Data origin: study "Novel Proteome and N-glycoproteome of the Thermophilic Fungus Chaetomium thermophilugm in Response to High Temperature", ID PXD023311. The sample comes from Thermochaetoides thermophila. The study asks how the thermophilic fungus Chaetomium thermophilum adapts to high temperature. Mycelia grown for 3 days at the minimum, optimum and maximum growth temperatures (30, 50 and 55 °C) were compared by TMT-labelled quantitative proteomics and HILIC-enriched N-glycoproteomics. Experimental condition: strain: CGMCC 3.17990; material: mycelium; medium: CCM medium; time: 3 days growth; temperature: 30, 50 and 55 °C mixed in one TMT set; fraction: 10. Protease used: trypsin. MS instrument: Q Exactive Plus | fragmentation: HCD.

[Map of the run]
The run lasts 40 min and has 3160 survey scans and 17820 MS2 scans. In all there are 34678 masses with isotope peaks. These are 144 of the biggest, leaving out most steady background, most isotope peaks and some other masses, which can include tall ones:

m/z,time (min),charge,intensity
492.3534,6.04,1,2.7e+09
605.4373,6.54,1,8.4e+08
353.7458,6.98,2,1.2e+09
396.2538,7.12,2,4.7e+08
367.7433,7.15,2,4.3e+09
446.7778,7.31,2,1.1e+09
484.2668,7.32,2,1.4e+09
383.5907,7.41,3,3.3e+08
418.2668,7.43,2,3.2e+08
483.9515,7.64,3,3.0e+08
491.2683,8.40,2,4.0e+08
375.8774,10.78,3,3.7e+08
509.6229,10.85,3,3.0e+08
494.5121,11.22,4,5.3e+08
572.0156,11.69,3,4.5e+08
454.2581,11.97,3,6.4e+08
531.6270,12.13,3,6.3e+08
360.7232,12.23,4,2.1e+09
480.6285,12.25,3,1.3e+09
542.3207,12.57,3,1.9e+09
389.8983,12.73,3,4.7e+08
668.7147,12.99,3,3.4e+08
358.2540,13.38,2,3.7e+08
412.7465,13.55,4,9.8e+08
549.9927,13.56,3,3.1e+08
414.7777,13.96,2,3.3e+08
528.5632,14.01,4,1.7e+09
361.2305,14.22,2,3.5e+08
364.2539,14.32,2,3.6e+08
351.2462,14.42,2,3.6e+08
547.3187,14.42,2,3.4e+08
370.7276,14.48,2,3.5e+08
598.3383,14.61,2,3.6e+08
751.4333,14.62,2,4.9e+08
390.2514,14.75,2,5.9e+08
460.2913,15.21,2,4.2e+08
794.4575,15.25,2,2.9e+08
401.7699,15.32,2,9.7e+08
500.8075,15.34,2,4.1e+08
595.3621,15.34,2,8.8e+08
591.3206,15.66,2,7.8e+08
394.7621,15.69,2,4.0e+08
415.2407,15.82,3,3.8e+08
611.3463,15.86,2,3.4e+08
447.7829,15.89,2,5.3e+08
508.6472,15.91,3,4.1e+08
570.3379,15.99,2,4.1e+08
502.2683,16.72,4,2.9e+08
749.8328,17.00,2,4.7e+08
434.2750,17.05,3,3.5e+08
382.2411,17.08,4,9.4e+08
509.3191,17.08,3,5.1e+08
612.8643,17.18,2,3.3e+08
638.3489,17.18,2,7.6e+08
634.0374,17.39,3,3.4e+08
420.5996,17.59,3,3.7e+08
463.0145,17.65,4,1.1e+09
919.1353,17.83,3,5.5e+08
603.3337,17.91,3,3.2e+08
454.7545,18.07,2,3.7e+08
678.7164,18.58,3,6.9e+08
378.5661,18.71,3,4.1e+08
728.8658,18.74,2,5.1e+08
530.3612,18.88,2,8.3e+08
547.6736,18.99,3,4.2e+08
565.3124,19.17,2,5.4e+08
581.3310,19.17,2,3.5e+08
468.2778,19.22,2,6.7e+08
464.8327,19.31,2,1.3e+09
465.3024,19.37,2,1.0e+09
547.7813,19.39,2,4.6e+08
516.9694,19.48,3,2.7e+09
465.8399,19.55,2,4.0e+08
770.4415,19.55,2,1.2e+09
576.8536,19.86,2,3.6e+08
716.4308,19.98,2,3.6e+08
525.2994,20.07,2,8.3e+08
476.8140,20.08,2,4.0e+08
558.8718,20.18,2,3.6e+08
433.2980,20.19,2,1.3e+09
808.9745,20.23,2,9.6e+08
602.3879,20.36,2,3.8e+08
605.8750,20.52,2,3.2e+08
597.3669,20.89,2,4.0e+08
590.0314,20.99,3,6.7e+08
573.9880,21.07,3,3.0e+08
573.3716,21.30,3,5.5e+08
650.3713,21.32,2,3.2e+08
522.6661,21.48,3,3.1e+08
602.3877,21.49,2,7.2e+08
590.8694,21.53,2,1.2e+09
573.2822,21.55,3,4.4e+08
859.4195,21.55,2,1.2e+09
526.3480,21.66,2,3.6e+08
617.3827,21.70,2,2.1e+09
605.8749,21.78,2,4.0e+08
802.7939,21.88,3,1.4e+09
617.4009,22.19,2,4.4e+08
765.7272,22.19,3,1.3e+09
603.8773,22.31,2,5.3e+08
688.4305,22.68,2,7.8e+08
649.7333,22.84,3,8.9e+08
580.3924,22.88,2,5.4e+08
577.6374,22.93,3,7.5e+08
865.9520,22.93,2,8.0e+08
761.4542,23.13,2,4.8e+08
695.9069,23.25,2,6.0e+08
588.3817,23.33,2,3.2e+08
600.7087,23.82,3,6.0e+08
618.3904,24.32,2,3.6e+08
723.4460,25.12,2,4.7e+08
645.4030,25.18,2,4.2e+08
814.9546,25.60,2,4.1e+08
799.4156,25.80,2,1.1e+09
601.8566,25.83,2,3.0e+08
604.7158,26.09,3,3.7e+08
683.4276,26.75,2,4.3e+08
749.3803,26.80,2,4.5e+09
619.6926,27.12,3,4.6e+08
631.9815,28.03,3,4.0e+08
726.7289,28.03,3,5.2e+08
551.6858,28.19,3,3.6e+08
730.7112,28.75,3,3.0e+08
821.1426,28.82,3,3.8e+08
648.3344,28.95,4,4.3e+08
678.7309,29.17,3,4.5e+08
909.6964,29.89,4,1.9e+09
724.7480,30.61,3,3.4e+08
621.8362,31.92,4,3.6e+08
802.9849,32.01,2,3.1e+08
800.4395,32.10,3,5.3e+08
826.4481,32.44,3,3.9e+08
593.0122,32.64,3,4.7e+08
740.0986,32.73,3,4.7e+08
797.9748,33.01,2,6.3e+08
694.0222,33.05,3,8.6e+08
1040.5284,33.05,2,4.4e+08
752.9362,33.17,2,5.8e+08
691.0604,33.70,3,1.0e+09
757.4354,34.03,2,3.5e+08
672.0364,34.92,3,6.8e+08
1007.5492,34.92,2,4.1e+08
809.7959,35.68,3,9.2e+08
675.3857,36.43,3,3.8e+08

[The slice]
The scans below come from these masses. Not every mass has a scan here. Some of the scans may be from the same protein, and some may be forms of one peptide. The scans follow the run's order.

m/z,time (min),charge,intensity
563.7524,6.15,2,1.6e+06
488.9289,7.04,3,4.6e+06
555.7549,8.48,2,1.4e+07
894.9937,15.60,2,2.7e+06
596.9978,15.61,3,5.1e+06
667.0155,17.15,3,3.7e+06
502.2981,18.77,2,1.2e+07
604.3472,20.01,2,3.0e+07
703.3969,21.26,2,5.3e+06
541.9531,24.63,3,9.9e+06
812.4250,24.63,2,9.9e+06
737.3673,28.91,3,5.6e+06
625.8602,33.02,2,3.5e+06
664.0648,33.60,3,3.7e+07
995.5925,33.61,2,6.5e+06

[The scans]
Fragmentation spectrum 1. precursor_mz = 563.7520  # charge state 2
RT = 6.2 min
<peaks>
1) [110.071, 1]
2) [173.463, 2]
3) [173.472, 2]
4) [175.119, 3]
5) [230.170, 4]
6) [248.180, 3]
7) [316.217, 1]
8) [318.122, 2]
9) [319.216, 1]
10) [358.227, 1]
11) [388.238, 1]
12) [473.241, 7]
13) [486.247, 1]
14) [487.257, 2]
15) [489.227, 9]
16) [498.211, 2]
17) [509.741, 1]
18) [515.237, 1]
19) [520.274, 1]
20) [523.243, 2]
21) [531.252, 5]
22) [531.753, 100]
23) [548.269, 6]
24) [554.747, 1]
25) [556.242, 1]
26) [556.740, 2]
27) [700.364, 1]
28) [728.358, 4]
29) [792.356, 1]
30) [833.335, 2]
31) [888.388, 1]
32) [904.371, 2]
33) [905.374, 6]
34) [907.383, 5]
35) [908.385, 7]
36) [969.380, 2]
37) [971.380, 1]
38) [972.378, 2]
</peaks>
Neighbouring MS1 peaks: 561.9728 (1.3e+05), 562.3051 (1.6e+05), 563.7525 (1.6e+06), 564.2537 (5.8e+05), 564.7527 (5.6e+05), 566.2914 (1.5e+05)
Ions assigned: y1 175.119; intact tag 230.170; y2-17 318.122; b2 388.238; y4-64 515.237; a3 520.274; prec-64^2 531.753; b3 548.269; prec-18^2 554.747; b5-64 728.358; b5 792.356; b6-64 888.388
First choice: [TMT6plex]-GTC[Carbamidomethyl]PM[Oxidation]C[Carbamidomethyl]R [90%]
From: Ring finger-like protein (CTHT_0041320, G0SA81, Chaetomium thermophilum)

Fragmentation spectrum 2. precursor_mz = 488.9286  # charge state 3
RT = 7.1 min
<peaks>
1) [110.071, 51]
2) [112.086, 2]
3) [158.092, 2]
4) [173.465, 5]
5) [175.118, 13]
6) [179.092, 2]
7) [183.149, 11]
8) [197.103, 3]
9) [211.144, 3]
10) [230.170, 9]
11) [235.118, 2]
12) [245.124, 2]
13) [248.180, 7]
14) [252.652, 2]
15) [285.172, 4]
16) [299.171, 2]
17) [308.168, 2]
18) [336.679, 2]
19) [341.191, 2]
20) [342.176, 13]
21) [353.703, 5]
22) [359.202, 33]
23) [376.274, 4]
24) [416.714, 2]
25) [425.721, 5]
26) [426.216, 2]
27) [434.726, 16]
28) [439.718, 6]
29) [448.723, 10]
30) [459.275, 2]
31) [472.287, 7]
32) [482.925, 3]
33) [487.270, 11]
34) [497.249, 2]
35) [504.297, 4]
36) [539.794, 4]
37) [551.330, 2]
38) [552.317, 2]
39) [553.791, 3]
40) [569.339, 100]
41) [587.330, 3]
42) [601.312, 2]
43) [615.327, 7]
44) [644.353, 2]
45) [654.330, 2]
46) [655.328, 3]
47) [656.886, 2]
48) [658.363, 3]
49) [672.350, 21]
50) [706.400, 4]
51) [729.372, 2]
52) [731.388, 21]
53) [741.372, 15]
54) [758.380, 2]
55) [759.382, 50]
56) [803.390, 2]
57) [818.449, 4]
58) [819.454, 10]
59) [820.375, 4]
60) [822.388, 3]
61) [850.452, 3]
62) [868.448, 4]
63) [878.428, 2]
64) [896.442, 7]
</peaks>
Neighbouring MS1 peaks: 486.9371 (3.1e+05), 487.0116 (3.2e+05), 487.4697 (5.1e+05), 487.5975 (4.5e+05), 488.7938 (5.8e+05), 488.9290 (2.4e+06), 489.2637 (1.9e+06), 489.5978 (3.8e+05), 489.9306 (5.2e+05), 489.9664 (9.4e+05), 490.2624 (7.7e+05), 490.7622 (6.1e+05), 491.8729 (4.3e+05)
Ions assigned: imm(H) 110.071; imm(R-17) 112.086; y1-17 158.092; y1 175.118; PI-28 internal 183.149; PI internal 211.144; intact tag 230.170; HP internal 235.118; y2-17 245.124; y5^2 285.172; y3-18 341.191; y3-17 342.176; y6^2 353.703; y3 359.202; b6-18^2 439.718; b6^2 448.723; a2 459.275; y4 472.287; prec-18^3 482.925; b2 487.270; b7^2 497.249; y5-18 551.330; y5-17 552.317; b8^2 553.791; y5 569.339; a3 587.330; b3 615.327; a4 644.353; b4-17 655.328; b4 672.350; y6 706.400; a5 731.388; b5-18 741.372; b5 759.382; y8 850.452; a6 868.448; b6-18 878.428; b6 896.442
First choice: [TMT6plex]-EQQGSHPIPSR [99%]
From: Putative sequence-specific DNA binding protein (CTHT_0052380, G0SDN2, Chaetomium thermophilum)

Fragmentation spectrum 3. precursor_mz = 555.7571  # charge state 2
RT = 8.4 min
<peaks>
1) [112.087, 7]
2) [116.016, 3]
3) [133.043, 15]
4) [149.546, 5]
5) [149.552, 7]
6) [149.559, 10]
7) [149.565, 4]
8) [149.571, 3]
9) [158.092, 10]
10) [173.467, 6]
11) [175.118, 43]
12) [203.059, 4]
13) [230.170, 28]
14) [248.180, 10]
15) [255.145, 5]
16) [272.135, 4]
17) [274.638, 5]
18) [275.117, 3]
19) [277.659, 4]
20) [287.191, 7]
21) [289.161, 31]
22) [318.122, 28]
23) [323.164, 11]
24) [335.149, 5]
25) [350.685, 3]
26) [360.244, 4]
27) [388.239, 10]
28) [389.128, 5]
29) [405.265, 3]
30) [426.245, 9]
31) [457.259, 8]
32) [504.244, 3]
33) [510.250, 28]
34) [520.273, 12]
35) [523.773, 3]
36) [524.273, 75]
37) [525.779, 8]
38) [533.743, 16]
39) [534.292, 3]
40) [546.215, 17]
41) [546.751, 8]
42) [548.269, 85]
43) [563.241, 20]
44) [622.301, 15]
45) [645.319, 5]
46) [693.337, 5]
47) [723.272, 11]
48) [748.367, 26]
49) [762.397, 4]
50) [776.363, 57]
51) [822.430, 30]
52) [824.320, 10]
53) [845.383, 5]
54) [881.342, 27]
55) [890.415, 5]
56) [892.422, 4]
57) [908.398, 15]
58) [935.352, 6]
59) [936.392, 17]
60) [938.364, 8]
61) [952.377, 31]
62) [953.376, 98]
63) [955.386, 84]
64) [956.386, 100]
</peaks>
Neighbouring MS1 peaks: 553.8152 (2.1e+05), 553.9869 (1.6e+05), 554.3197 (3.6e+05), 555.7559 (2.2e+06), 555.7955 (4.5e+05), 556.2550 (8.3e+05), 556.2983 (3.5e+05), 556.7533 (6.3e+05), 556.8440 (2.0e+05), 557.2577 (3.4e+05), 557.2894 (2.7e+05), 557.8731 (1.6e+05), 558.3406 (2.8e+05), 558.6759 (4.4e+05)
Against scan 1, the neutral mass is about 15.99 Da lighter. The peaks in common include scan 1's b2, b3 and y1. Shifted by that mass: scan 1's b5 to 776.363.
Ions assigned: imm(R-17) 112.087; imm(C(cam)) 133.043; y1-17 158.092; y1 175.118; intact tag 230.170; b1 287.191; y2-17 318.122; y2 335.149; a2 360.244; b2 388.239; C[Carbamidomethyl]PM internal 389.128; a3 520.273; y4-17 546.215; prec-18^2 546.751; b3 548.269; y4 563.241; b4 645.319; y5 723.272; a5 748.367; b5 776.363; y6 824.320; a6 908.398; b6 936.392
First choice: [TMT6plex]-GTC[Carbamidomethyl]PMC[Carbamidomethyl]R [99%]
From: Ring finger-like protein (CTHT_0041320, G0SA81, Chaetomium thermophilum)

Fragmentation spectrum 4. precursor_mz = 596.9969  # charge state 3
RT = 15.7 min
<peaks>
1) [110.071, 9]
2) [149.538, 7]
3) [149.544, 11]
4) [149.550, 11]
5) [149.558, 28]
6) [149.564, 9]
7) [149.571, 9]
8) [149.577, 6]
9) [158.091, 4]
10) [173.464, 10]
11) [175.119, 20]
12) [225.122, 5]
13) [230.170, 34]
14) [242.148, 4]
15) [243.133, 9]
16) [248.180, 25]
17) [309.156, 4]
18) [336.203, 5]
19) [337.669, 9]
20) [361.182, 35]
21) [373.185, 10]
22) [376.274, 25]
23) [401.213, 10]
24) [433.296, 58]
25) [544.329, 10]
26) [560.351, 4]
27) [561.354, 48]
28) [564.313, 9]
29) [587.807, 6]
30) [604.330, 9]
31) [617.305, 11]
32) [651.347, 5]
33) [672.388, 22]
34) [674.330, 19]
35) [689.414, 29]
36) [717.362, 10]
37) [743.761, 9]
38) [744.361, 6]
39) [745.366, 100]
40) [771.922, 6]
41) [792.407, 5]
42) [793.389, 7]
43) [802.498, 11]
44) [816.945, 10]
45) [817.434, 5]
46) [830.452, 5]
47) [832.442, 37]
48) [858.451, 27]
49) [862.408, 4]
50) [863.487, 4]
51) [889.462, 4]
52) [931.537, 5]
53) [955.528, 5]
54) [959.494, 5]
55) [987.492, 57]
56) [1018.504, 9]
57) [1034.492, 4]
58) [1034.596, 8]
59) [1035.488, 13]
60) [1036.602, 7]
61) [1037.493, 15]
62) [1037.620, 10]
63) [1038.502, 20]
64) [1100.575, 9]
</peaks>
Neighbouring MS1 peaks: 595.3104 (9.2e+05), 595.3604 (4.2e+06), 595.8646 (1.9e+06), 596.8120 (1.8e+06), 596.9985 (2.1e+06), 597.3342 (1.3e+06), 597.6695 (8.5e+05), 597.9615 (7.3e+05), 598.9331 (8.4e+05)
Ions assigned: IE-18 internal 225.122; intact tag 230.170; LQ internal 242.148; IE internal 243.133; y1 376.274; y2 433.296; y3-17 544.329; y3 561.354; b4 617.305; y4-17 672.388; b5 674.330; y4 689.414; b6 745.366; y5 802.498; a7 830.452; b7 858.451; y6 931.537; a8 959.494; b8 987.492; b9 1100.575
First choice: [TMT6plex]-SGQDGAIELQQGK[TMT6plex] [99%]
From: DUF803 domain membrane protein (CTHT_0026350, G0S6I6, Chaetomium thermophilum)

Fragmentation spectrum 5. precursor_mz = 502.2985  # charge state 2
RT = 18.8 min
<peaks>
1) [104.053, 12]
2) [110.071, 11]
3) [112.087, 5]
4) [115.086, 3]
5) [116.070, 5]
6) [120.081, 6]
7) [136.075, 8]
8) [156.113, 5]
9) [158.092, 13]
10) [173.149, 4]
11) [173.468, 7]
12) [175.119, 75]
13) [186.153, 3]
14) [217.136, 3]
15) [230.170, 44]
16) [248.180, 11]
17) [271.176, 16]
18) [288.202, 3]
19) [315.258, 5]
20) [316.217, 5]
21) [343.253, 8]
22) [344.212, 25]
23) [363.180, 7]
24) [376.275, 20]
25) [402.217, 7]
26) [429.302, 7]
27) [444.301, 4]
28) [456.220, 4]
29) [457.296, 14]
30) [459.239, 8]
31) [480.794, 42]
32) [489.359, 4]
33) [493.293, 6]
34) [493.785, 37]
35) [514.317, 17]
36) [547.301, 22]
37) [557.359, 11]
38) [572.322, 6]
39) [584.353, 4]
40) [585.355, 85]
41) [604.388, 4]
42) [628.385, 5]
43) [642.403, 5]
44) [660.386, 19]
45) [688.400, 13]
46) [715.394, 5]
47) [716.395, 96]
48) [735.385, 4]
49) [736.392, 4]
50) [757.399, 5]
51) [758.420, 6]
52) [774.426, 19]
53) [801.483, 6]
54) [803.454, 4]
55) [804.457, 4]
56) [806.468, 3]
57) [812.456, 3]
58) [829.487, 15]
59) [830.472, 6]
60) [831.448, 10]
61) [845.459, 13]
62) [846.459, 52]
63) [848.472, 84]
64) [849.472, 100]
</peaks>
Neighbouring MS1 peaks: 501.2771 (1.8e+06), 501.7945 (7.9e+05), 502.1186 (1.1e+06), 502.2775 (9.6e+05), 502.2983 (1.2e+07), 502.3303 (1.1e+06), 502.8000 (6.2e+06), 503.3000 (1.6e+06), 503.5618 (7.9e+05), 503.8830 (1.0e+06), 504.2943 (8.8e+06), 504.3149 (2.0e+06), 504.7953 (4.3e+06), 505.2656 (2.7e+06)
Ions assigned: imm(M) 104.053; imm(R-17) 112.087; y1-17 158.092; y1 175.119; intact tag 230.170; y2-17 271.176; y2 288.202; y3-17 402.217; prec-18^2 493.293; prec-17^2 493.785; b4 514.317; a5 557.359; b5 585.355; a6 688.400; b6 716.395
First choice: [TMT6plex]-GVGAAMIR [65%] or [TMT6plex]-GVAGAMIR [25%]
From: Putative mitochondrial oxaloacetate protein (CTHT_0071090, G0SFJ8, Chaetomium thermophilum), if the peptide is right

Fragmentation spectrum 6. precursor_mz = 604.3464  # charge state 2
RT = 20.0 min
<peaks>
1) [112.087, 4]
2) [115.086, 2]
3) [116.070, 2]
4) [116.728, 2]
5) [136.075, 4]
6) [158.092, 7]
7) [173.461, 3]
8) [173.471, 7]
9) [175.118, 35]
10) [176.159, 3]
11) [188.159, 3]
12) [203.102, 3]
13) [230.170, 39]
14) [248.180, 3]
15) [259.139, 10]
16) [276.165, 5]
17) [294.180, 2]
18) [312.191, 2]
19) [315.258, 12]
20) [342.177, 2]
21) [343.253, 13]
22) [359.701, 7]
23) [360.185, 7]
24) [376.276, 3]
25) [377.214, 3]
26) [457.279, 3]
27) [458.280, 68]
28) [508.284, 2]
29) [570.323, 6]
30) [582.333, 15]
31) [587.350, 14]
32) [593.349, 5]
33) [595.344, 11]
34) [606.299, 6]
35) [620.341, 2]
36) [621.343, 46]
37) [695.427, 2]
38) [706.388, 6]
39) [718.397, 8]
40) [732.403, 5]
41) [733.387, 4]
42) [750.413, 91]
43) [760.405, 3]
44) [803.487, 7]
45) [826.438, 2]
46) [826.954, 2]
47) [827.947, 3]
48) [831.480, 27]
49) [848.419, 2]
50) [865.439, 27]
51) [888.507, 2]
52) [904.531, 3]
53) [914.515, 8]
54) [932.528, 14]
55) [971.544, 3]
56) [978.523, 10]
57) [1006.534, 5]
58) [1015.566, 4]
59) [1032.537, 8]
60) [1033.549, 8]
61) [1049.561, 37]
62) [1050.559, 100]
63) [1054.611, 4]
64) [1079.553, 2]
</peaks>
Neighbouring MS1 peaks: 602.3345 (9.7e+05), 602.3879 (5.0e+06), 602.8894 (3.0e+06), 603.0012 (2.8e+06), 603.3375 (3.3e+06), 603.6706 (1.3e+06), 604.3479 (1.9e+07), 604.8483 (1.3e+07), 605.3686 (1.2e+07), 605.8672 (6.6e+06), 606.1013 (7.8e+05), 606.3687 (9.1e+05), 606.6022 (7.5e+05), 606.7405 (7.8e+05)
Ions assigned: imm(R-17) 112.087; imm(Y) 136.075; y1-17 158.092; y1 175.118; TT internal 203.102; intact tag 230.170; y2-17 259.139; y2 276.165; y5^2 294.180; PLT internal 312.191; a1 315.258; b1 343.253; y3-17 360.185; y3 377.214; b2 458.280; y5-17 570.323; y5 587.350; a3 593.349; prec-18^2 595.344; b3 621.343; b4 718.397; y6-18 732.403; y6-17 733.387; y6 750.413; a5 803.487; b5 831.480; y7-17 848.419; y7 865.439; a6 904.531; b6-18 914.515; b6 932.528; b7-18 1015.566
First choice: [TMT6plex]-IDYPLTTR [99%]
From: Uncharacterized protein (CTHT_0013550, G0S1G8, Chaetomium thermophilum)

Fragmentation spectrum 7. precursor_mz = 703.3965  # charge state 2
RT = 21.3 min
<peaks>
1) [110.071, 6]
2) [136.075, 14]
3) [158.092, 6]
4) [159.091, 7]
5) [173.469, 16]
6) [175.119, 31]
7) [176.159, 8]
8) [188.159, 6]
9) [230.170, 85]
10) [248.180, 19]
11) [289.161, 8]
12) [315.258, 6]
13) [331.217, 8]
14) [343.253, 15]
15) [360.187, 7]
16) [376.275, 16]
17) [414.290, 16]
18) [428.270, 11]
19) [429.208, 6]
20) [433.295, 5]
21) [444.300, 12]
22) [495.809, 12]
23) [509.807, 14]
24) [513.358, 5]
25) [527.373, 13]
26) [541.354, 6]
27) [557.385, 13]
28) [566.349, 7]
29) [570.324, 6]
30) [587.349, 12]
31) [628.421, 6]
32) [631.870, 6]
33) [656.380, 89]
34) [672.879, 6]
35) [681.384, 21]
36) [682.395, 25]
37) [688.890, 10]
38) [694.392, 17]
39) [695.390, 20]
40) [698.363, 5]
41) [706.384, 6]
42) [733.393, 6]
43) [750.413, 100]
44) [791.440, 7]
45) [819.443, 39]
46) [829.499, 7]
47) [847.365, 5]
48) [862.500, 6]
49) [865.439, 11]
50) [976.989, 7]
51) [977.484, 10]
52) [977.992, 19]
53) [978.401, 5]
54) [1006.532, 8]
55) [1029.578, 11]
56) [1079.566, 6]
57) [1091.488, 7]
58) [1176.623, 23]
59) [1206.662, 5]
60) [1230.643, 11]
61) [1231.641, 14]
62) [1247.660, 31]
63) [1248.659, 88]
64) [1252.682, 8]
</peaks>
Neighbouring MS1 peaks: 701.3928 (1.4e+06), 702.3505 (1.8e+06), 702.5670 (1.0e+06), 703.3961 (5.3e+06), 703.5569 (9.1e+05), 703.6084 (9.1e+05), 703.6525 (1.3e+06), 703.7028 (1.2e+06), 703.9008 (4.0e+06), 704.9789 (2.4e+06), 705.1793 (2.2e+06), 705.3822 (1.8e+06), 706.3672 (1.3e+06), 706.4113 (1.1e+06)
Relative to scan 6, the neutral mass is about 198.10 Da heavier. The peaks in common include that scan's y1, y5, y6 and y7. Shifted by that mass: that scan's b1 to 541.354 (b3 here), b2 to 656.380 (b4 here), b3 to 819.443 (b5 here), b5 to 1029.578 (b7 here).
Ions assigned: imm(Y) 136.075; y1-17 158.092; y1 175.119; intact tag 230.170; y3-17 360.187; b2 428.270; a3 513.358; b3 541.354; y5-17 570.324; y5 587.349; b4 656.380; prec-18^2 694.392; y6-17 733.393; y6 750.413; b5 819.443; y7 865.439; b7 1029.578; y9 1079.566
First choice: [TMT6plex]-PTIDYPLTTR [99%]
From: Uncharacterized protein (CTHT_0013550, G0S1G8, Chaetomium thermophilum)

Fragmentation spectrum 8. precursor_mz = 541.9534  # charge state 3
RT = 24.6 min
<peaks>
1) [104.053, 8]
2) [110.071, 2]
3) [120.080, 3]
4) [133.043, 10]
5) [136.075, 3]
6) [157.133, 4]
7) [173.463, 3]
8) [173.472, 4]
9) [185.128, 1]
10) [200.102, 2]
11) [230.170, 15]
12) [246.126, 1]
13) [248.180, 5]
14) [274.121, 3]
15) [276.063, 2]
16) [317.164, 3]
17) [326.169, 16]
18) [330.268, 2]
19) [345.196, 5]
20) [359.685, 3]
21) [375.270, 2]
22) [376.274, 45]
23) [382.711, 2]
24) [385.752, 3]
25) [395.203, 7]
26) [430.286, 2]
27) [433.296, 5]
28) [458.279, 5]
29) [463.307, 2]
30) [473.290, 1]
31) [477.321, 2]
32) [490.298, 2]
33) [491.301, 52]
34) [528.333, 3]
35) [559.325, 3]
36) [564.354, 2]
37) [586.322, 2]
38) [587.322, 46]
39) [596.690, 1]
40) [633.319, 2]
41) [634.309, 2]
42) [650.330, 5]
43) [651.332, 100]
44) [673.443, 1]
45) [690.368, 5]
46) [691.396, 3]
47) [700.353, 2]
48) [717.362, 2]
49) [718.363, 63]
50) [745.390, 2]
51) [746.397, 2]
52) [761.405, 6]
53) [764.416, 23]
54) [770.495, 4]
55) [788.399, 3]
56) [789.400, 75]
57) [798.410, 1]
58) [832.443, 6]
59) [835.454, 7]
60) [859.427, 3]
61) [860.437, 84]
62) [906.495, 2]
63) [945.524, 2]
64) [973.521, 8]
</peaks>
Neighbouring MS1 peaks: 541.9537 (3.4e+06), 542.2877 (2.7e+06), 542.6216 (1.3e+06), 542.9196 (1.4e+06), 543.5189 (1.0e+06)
Ions assigned: imm(M) 104.053; imm(C(cam)) 133.043; AL-28 internal 157.133; AL internal 185.128; intact tag 230.170; LC[Carbamidomethyl]-28 internal 246.126; LC[Carbamidomethyl] internal 274.121; C[Carbamidomethyl]D internal 276.063; y3-18^2 317.164; y3^2 326.169; b1 345.196; y1 376.274; y4^2 382.711; a2 430.286; b2 458.279; y2-18 473.290; y2 491.301; a3 559.325; b3 587.322; y3-18 633.319; y3-17 634.309; y3 651.332; a4 690.368; b4-18 700.353; b4 718.363; a5 761.405; y4 764.416; b5 789.400; a6 832.443; y5 835.454; b6 860.437; y6 906.495; a7 945.524; b7 973.521
First choice: [TMT6plex]-DIEMAALC[Carbamidomethyl]DK[TMT6plex] [99%]
From: 4a-hydroxytetrahydrobiopterin dehydratase (CTHT_0032640, G0S587, Chaetomium thermophilum)

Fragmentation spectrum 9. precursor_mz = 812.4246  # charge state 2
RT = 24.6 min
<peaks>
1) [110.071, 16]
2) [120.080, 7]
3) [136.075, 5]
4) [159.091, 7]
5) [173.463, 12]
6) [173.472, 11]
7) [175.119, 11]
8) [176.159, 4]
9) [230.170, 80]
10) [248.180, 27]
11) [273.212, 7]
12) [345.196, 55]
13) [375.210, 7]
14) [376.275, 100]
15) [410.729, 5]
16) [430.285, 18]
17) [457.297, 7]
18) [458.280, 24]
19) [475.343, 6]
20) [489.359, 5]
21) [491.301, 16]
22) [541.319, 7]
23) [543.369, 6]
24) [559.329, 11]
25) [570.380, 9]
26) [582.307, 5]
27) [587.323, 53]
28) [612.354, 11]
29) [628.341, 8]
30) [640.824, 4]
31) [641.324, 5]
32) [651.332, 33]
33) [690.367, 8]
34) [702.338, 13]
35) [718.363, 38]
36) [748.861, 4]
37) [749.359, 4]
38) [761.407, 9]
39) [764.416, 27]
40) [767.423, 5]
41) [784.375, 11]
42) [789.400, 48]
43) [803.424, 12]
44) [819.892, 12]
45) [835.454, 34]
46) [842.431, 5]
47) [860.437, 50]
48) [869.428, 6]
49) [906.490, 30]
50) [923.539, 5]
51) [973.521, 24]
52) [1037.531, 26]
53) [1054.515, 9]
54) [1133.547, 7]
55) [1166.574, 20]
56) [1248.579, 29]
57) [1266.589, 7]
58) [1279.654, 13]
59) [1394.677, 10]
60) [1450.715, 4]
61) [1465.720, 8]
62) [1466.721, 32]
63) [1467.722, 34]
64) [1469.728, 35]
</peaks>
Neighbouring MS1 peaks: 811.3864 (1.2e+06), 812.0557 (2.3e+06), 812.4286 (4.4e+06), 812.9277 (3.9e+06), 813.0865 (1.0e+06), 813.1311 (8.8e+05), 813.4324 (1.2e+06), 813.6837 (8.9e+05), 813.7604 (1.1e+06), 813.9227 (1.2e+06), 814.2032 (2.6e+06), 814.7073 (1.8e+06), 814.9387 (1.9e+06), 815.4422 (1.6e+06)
The same neutral mass as scan 8, in a different charge state and at about the same time. Shared peaks include scan 8's b6, b7, y1, y2, y3, y4, y5 and y6.
Ions assigned: intact tag 230.170; b1 345.196; y1 376.275; a2 430.285; b2 458.280; y2 491.301; a3 559.329; b3 587.323; y3 651.332; a4 690.367; b4 718.363; a5 761.407; y4 764.416; b5 789.400; prec-18^2 803.424; y5 835.454; b6-18 842.431; b6 860.437; y6 906.490; b7 973.521; y7 1037.531; b8 1133.547; y8 1166.574; b9 1248.579; y9 1279.654
First choice: [TMT6plex]-DIEMAALC[Carbamidomethyl]DK[TMT6plex] [99%]
From: 4a-hydroxytetrahydrobiopterin dehydratase (CTHT_0032640, G0S587, Chaetomium thermophilum)

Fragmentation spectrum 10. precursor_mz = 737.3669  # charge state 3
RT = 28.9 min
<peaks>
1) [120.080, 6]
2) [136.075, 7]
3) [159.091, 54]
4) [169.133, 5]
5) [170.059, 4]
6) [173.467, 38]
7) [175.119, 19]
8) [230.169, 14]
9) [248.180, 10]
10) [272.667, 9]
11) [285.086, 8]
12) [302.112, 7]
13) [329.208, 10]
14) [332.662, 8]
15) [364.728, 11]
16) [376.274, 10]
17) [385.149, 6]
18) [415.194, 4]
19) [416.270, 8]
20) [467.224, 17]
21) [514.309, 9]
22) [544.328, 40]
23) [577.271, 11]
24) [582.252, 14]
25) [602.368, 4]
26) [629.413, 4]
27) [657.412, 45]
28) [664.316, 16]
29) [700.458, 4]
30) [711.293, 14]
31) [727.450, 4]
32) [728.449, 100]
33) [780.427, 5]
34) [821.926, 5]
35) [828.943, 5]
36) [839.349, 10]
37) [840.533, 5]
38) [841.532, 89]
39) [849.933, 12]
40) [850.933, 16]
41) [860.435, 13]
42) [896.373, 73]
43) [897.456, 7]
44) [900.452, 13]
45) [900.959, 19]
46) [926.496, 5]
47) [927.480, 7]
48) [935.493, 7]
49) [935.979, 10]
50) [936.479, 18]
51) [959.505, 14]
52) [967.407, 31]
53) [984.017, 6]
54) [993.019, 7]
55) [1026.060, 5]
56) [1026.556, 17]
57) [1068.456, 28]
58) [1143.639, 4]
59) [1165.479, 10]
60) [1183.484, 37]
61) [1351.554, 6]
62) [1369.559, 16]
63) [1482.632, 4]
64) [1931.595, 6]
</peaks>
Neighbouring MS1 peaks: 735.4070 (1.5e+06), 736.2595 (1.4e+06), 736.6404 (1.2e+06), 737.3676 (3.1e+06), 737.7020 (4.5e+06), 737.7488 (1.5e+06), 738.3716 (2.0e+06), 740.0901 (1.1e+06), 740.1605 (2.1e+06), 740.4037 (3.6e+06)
Ions assigned: imm(Y) 136.075; imm(W) 159.091; y1 175.119; intact tag 230.169; WD internal 302.112; LWD internal 415.194; b2 416.270; y3 467.224; b3 544.328; y4 582.252; a4 629.413; b4 657.412; a5 700.458; y5 711.293; b5 728.449; y6 839.349; b6 841.532; y7 896.373; y8 967.407; y9 1068.456; y10-18 1165.479; y10 1183.484; y11-18 1351.554; y11 1369.559
First choice: [TMT6plex]-SVQLALWDTAGQEDYER [99%]
From: Putative GTP binding protein (CTHT_0031270, G0S4J9, Chaetomium thermophilum)

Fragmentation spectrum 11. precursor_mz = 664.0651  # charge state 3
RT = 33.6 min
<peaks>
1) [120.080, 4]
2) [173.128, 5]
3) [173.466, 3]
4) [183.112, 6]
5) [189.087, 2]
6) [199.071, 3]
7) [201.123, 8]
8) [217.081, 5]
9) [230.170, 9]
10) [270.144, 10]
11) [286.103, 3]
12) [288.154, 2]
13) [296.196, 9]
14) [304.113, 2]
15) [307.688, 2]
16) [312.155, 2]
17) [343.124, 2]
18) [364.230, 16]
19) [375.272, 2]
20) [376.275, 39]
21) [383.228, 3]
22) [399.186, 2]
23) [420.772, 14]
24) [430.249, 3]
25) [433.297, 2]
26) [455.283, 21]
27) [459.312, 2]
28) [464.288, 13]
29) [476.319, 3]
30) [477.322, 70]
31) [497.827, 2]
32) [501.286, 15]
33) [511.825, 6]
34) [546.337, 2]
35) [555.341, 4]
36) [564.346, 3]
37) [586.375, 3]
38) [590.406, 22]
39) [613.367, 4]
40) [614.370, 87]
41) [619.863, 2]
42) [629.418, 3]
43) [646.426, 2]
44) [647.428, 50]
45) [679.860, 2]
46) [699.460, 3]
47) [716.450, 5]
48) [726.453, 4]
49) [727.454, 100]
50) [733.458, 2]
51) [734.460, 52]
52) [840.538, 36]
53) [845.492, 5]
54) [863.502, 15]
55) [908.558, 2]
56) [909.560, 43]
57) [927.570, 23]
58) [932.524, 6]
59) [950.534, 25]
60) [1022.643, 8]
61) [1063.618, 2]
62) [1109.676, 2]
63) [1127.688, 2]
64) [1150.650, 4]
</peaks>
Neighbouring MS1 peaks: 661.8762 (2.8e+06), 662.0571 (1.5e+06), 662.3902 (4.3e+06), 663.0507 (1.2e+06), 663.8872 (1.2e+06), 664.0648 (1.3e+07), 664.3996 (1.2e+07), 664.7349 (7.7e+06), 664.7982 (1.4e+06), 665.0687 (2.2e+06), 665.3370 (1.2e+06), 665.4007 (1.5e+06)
Ions assigned: LS-28 internal 173.128; LS-18 internal 183.112; SE-28 internal 189.087; SE-18 internal 199.071; LS internal 201.123; SE internal 217.081; intact tag 230.170; SLS-18 internal 270.144; SES-18 internal 286.103; SLS internal 288.154; SES internal 304.113; y1 376.275; b2 430.249; y2-18 459.312; y2 477.322; b3 501.286; a4 586.375; y3 590.406; b4 614.370; y4-18 629.418; y4 647.428; a5 699.460; y5-18 716.450; b5 727.454; y5 734.460; b6 840.538; y6-18 845.492; y6 863.502; b7-18 909.560; b7 927.570; y7-18 932.524; y7 950.534; b8-18 1022.643; y8 1063.618; b9-18 1109.676; b9 1127.688; y9 1150.650
First choice: [TMT6plex]-EAALILSLSESGLTK[TMT6plex] [99%]
From: Mitochondrial import inner membrane translocase subunit TIM14 (CTHT_0025290, G0S5X7, Chaetomium thermophilum)

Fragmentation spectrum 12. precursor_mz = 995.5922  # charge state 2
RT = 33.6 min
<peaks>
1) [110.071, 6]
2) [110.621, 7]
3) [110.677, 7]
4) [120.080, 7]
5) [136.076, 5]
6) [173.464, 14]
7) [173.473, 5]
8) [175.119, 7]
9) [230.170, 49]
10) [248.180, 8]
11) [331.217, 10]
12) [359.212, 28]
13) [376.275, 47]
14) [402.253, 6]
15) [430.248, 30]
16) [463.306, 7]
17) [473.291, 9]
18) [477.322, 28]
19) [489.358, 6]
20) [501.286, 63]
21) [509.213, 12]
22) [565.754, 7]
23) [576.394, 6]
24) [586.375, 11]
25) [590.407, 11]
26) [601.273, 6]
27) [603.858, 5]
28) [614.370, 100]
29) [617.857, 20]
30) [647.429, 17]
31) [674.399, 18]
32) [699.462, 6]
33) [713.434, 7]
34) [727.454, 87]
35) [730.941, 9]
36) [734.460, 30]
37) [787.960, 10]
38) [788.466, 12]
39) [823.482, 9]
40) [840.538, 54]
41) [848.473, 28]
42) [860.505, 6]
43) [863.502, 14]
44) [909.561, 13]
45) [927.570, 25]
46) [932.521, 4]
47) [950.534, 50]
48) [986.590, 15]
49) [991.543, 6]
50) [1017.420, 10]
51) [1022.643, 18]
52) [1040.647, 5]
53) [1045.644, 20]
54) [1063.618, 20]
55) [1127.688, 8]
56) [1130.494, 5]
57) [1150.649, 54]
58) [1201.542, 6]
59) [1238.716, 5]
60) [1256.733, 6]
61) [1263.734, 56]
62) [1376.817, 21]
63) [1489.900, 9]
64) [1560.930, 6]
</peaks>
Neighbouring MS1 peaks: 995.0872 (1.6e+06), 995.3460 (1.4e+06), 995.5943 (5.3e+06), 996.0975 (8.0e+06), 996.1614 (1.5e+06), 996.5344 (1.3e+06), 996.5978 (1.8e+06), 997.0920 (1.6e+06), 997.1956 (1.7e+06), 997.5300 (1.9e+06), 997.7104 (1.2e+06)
The same neutral mass as scan 11, in a different charge state and at about the same time. Shared peaks include scan 11's y2, y3, y4, y5, y6, y7, y8 and y9.
Ions assigned: intact tag 230.170; a1 331.217; b1 359.212; y1 376.275; a2 402.253; b2 430.248; a3 473.291; y2 477.322; b3 501.286; a4 586.375; y3 590.407; b4 614.370; y4 647.429; a5 699.462; b5 727.454; y5 734.460; b6 840.538; y6 863.502; b7-18 909.561; b7 927.570; y7-18 932.521; y7 950.534; prec-18^2 986.590; b8-18 1022.643; b8 1040.647; y8 1063.618; b9 1127.688; y9 1150.649; b10-18 1238.716; b10 1256.733; y10 1263.734; y11 1376.817; y12 1489.900; y13 1560.930
First choice: [TMT6plex]-EAALILSLSESGLTK[TMT6plex] [99%]
From: Mitochondrial import inner membrane translocase subunit TIM14 (CTHT_0025290, G0S5X7, Chaetomium thermophilum)

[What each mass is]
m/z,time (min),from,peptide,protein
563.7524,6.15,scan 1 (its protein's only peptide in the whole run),[TMT6plex]-GTC[Carbamidomethyl]PM[Oxidation]C[Carbamidomethyl]R,Ring finger-like protein (G0SA81) (rests on one peptide)
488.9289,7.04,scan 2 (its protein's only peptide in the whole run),[TMT6plex]-EQQGSHPIPSR,Putative sequence-specific DNA binding protein (G0SDN2) (rests on one peptide)
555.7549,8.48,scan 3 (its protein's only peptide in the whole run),[TMT6plex]-GTC[Carbamidomethyl]PMC[Carbamidomethyl]R,Ring finger-like protein (G0SA81) (rests on one peptide)
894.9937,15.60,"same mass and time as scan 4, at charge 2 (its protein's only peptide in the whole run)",[TMT6plex]-SGQDGAIELQQGK[TMT6plex],DUF803 domain membrane protein (G0S6I6) (rests on one peptide)
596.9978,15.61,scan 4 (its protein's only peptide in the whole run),[TMT6plex]-SGQDGAIELQQGK[TMT6plex],DUF803 domain membrane protein (G0S6I6) (rests on one peptide)
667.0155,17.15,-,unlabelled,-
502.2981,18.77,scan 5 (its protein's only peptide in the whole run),[TMT6plex]-GVGAAMIR (uncertain),"Putative mitochondrial oxaloacetate protein (G0SFJ8), if the peptide is right (rests on one peptide)"
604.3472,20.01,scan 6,[TMT6plex]-IDYPLTTR,Uncharacterized protein (G0S1G8)
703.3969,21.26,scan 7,[TMT6plex]-PTIDYPLTTR,Uncharacterized protein (G0S1G8)
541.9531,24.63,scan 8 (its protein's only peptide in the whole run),[TMT6plex]-DIEMAALC[Carbamidomethyl]DK[TMT6plex],4a-hydroxytetrahydrobiopterin dehydratase (G0S587) (rests on one peptide)
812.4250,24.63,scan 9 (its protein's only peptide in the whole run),[TMT6plex]-DIEMAALC[Carbamidomethyl]DK[TMT6plex],4a-hydroxytetrahydrobiopterin dehydratase (G0S587) (rests on one peptide)
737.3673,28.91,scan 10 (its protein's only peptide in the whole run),[TMT6plex]-SVQLALWDTAGQEDYER,Putative GTP binding protein (G0S4J9) (rests on one peptide)
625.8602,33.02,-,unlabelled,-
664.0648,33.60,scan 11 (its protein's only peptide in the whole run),[TMT6plex]-EAALILSLSESGLTK[TMT6plex],Mitochondrial import inner membrane translocase subunit TIM14 (G0S5X7) (rests on one peptide)
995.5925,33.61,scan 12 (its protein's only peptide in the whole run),[TMT6plex]-EAALILSLSESGLTK[TMT6plex],Mitochondrial import inner membrane translocase subunit TIM14 (G0S5X7) (rests on one peptide)

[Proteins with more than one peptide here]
- Scans 6 and 7: 2 peptides of Uncharacterized protein (CTHT_0013550, G0S1G8, Chaetomium thermophilum). These scans cover residues 18-27 of its 291 residues.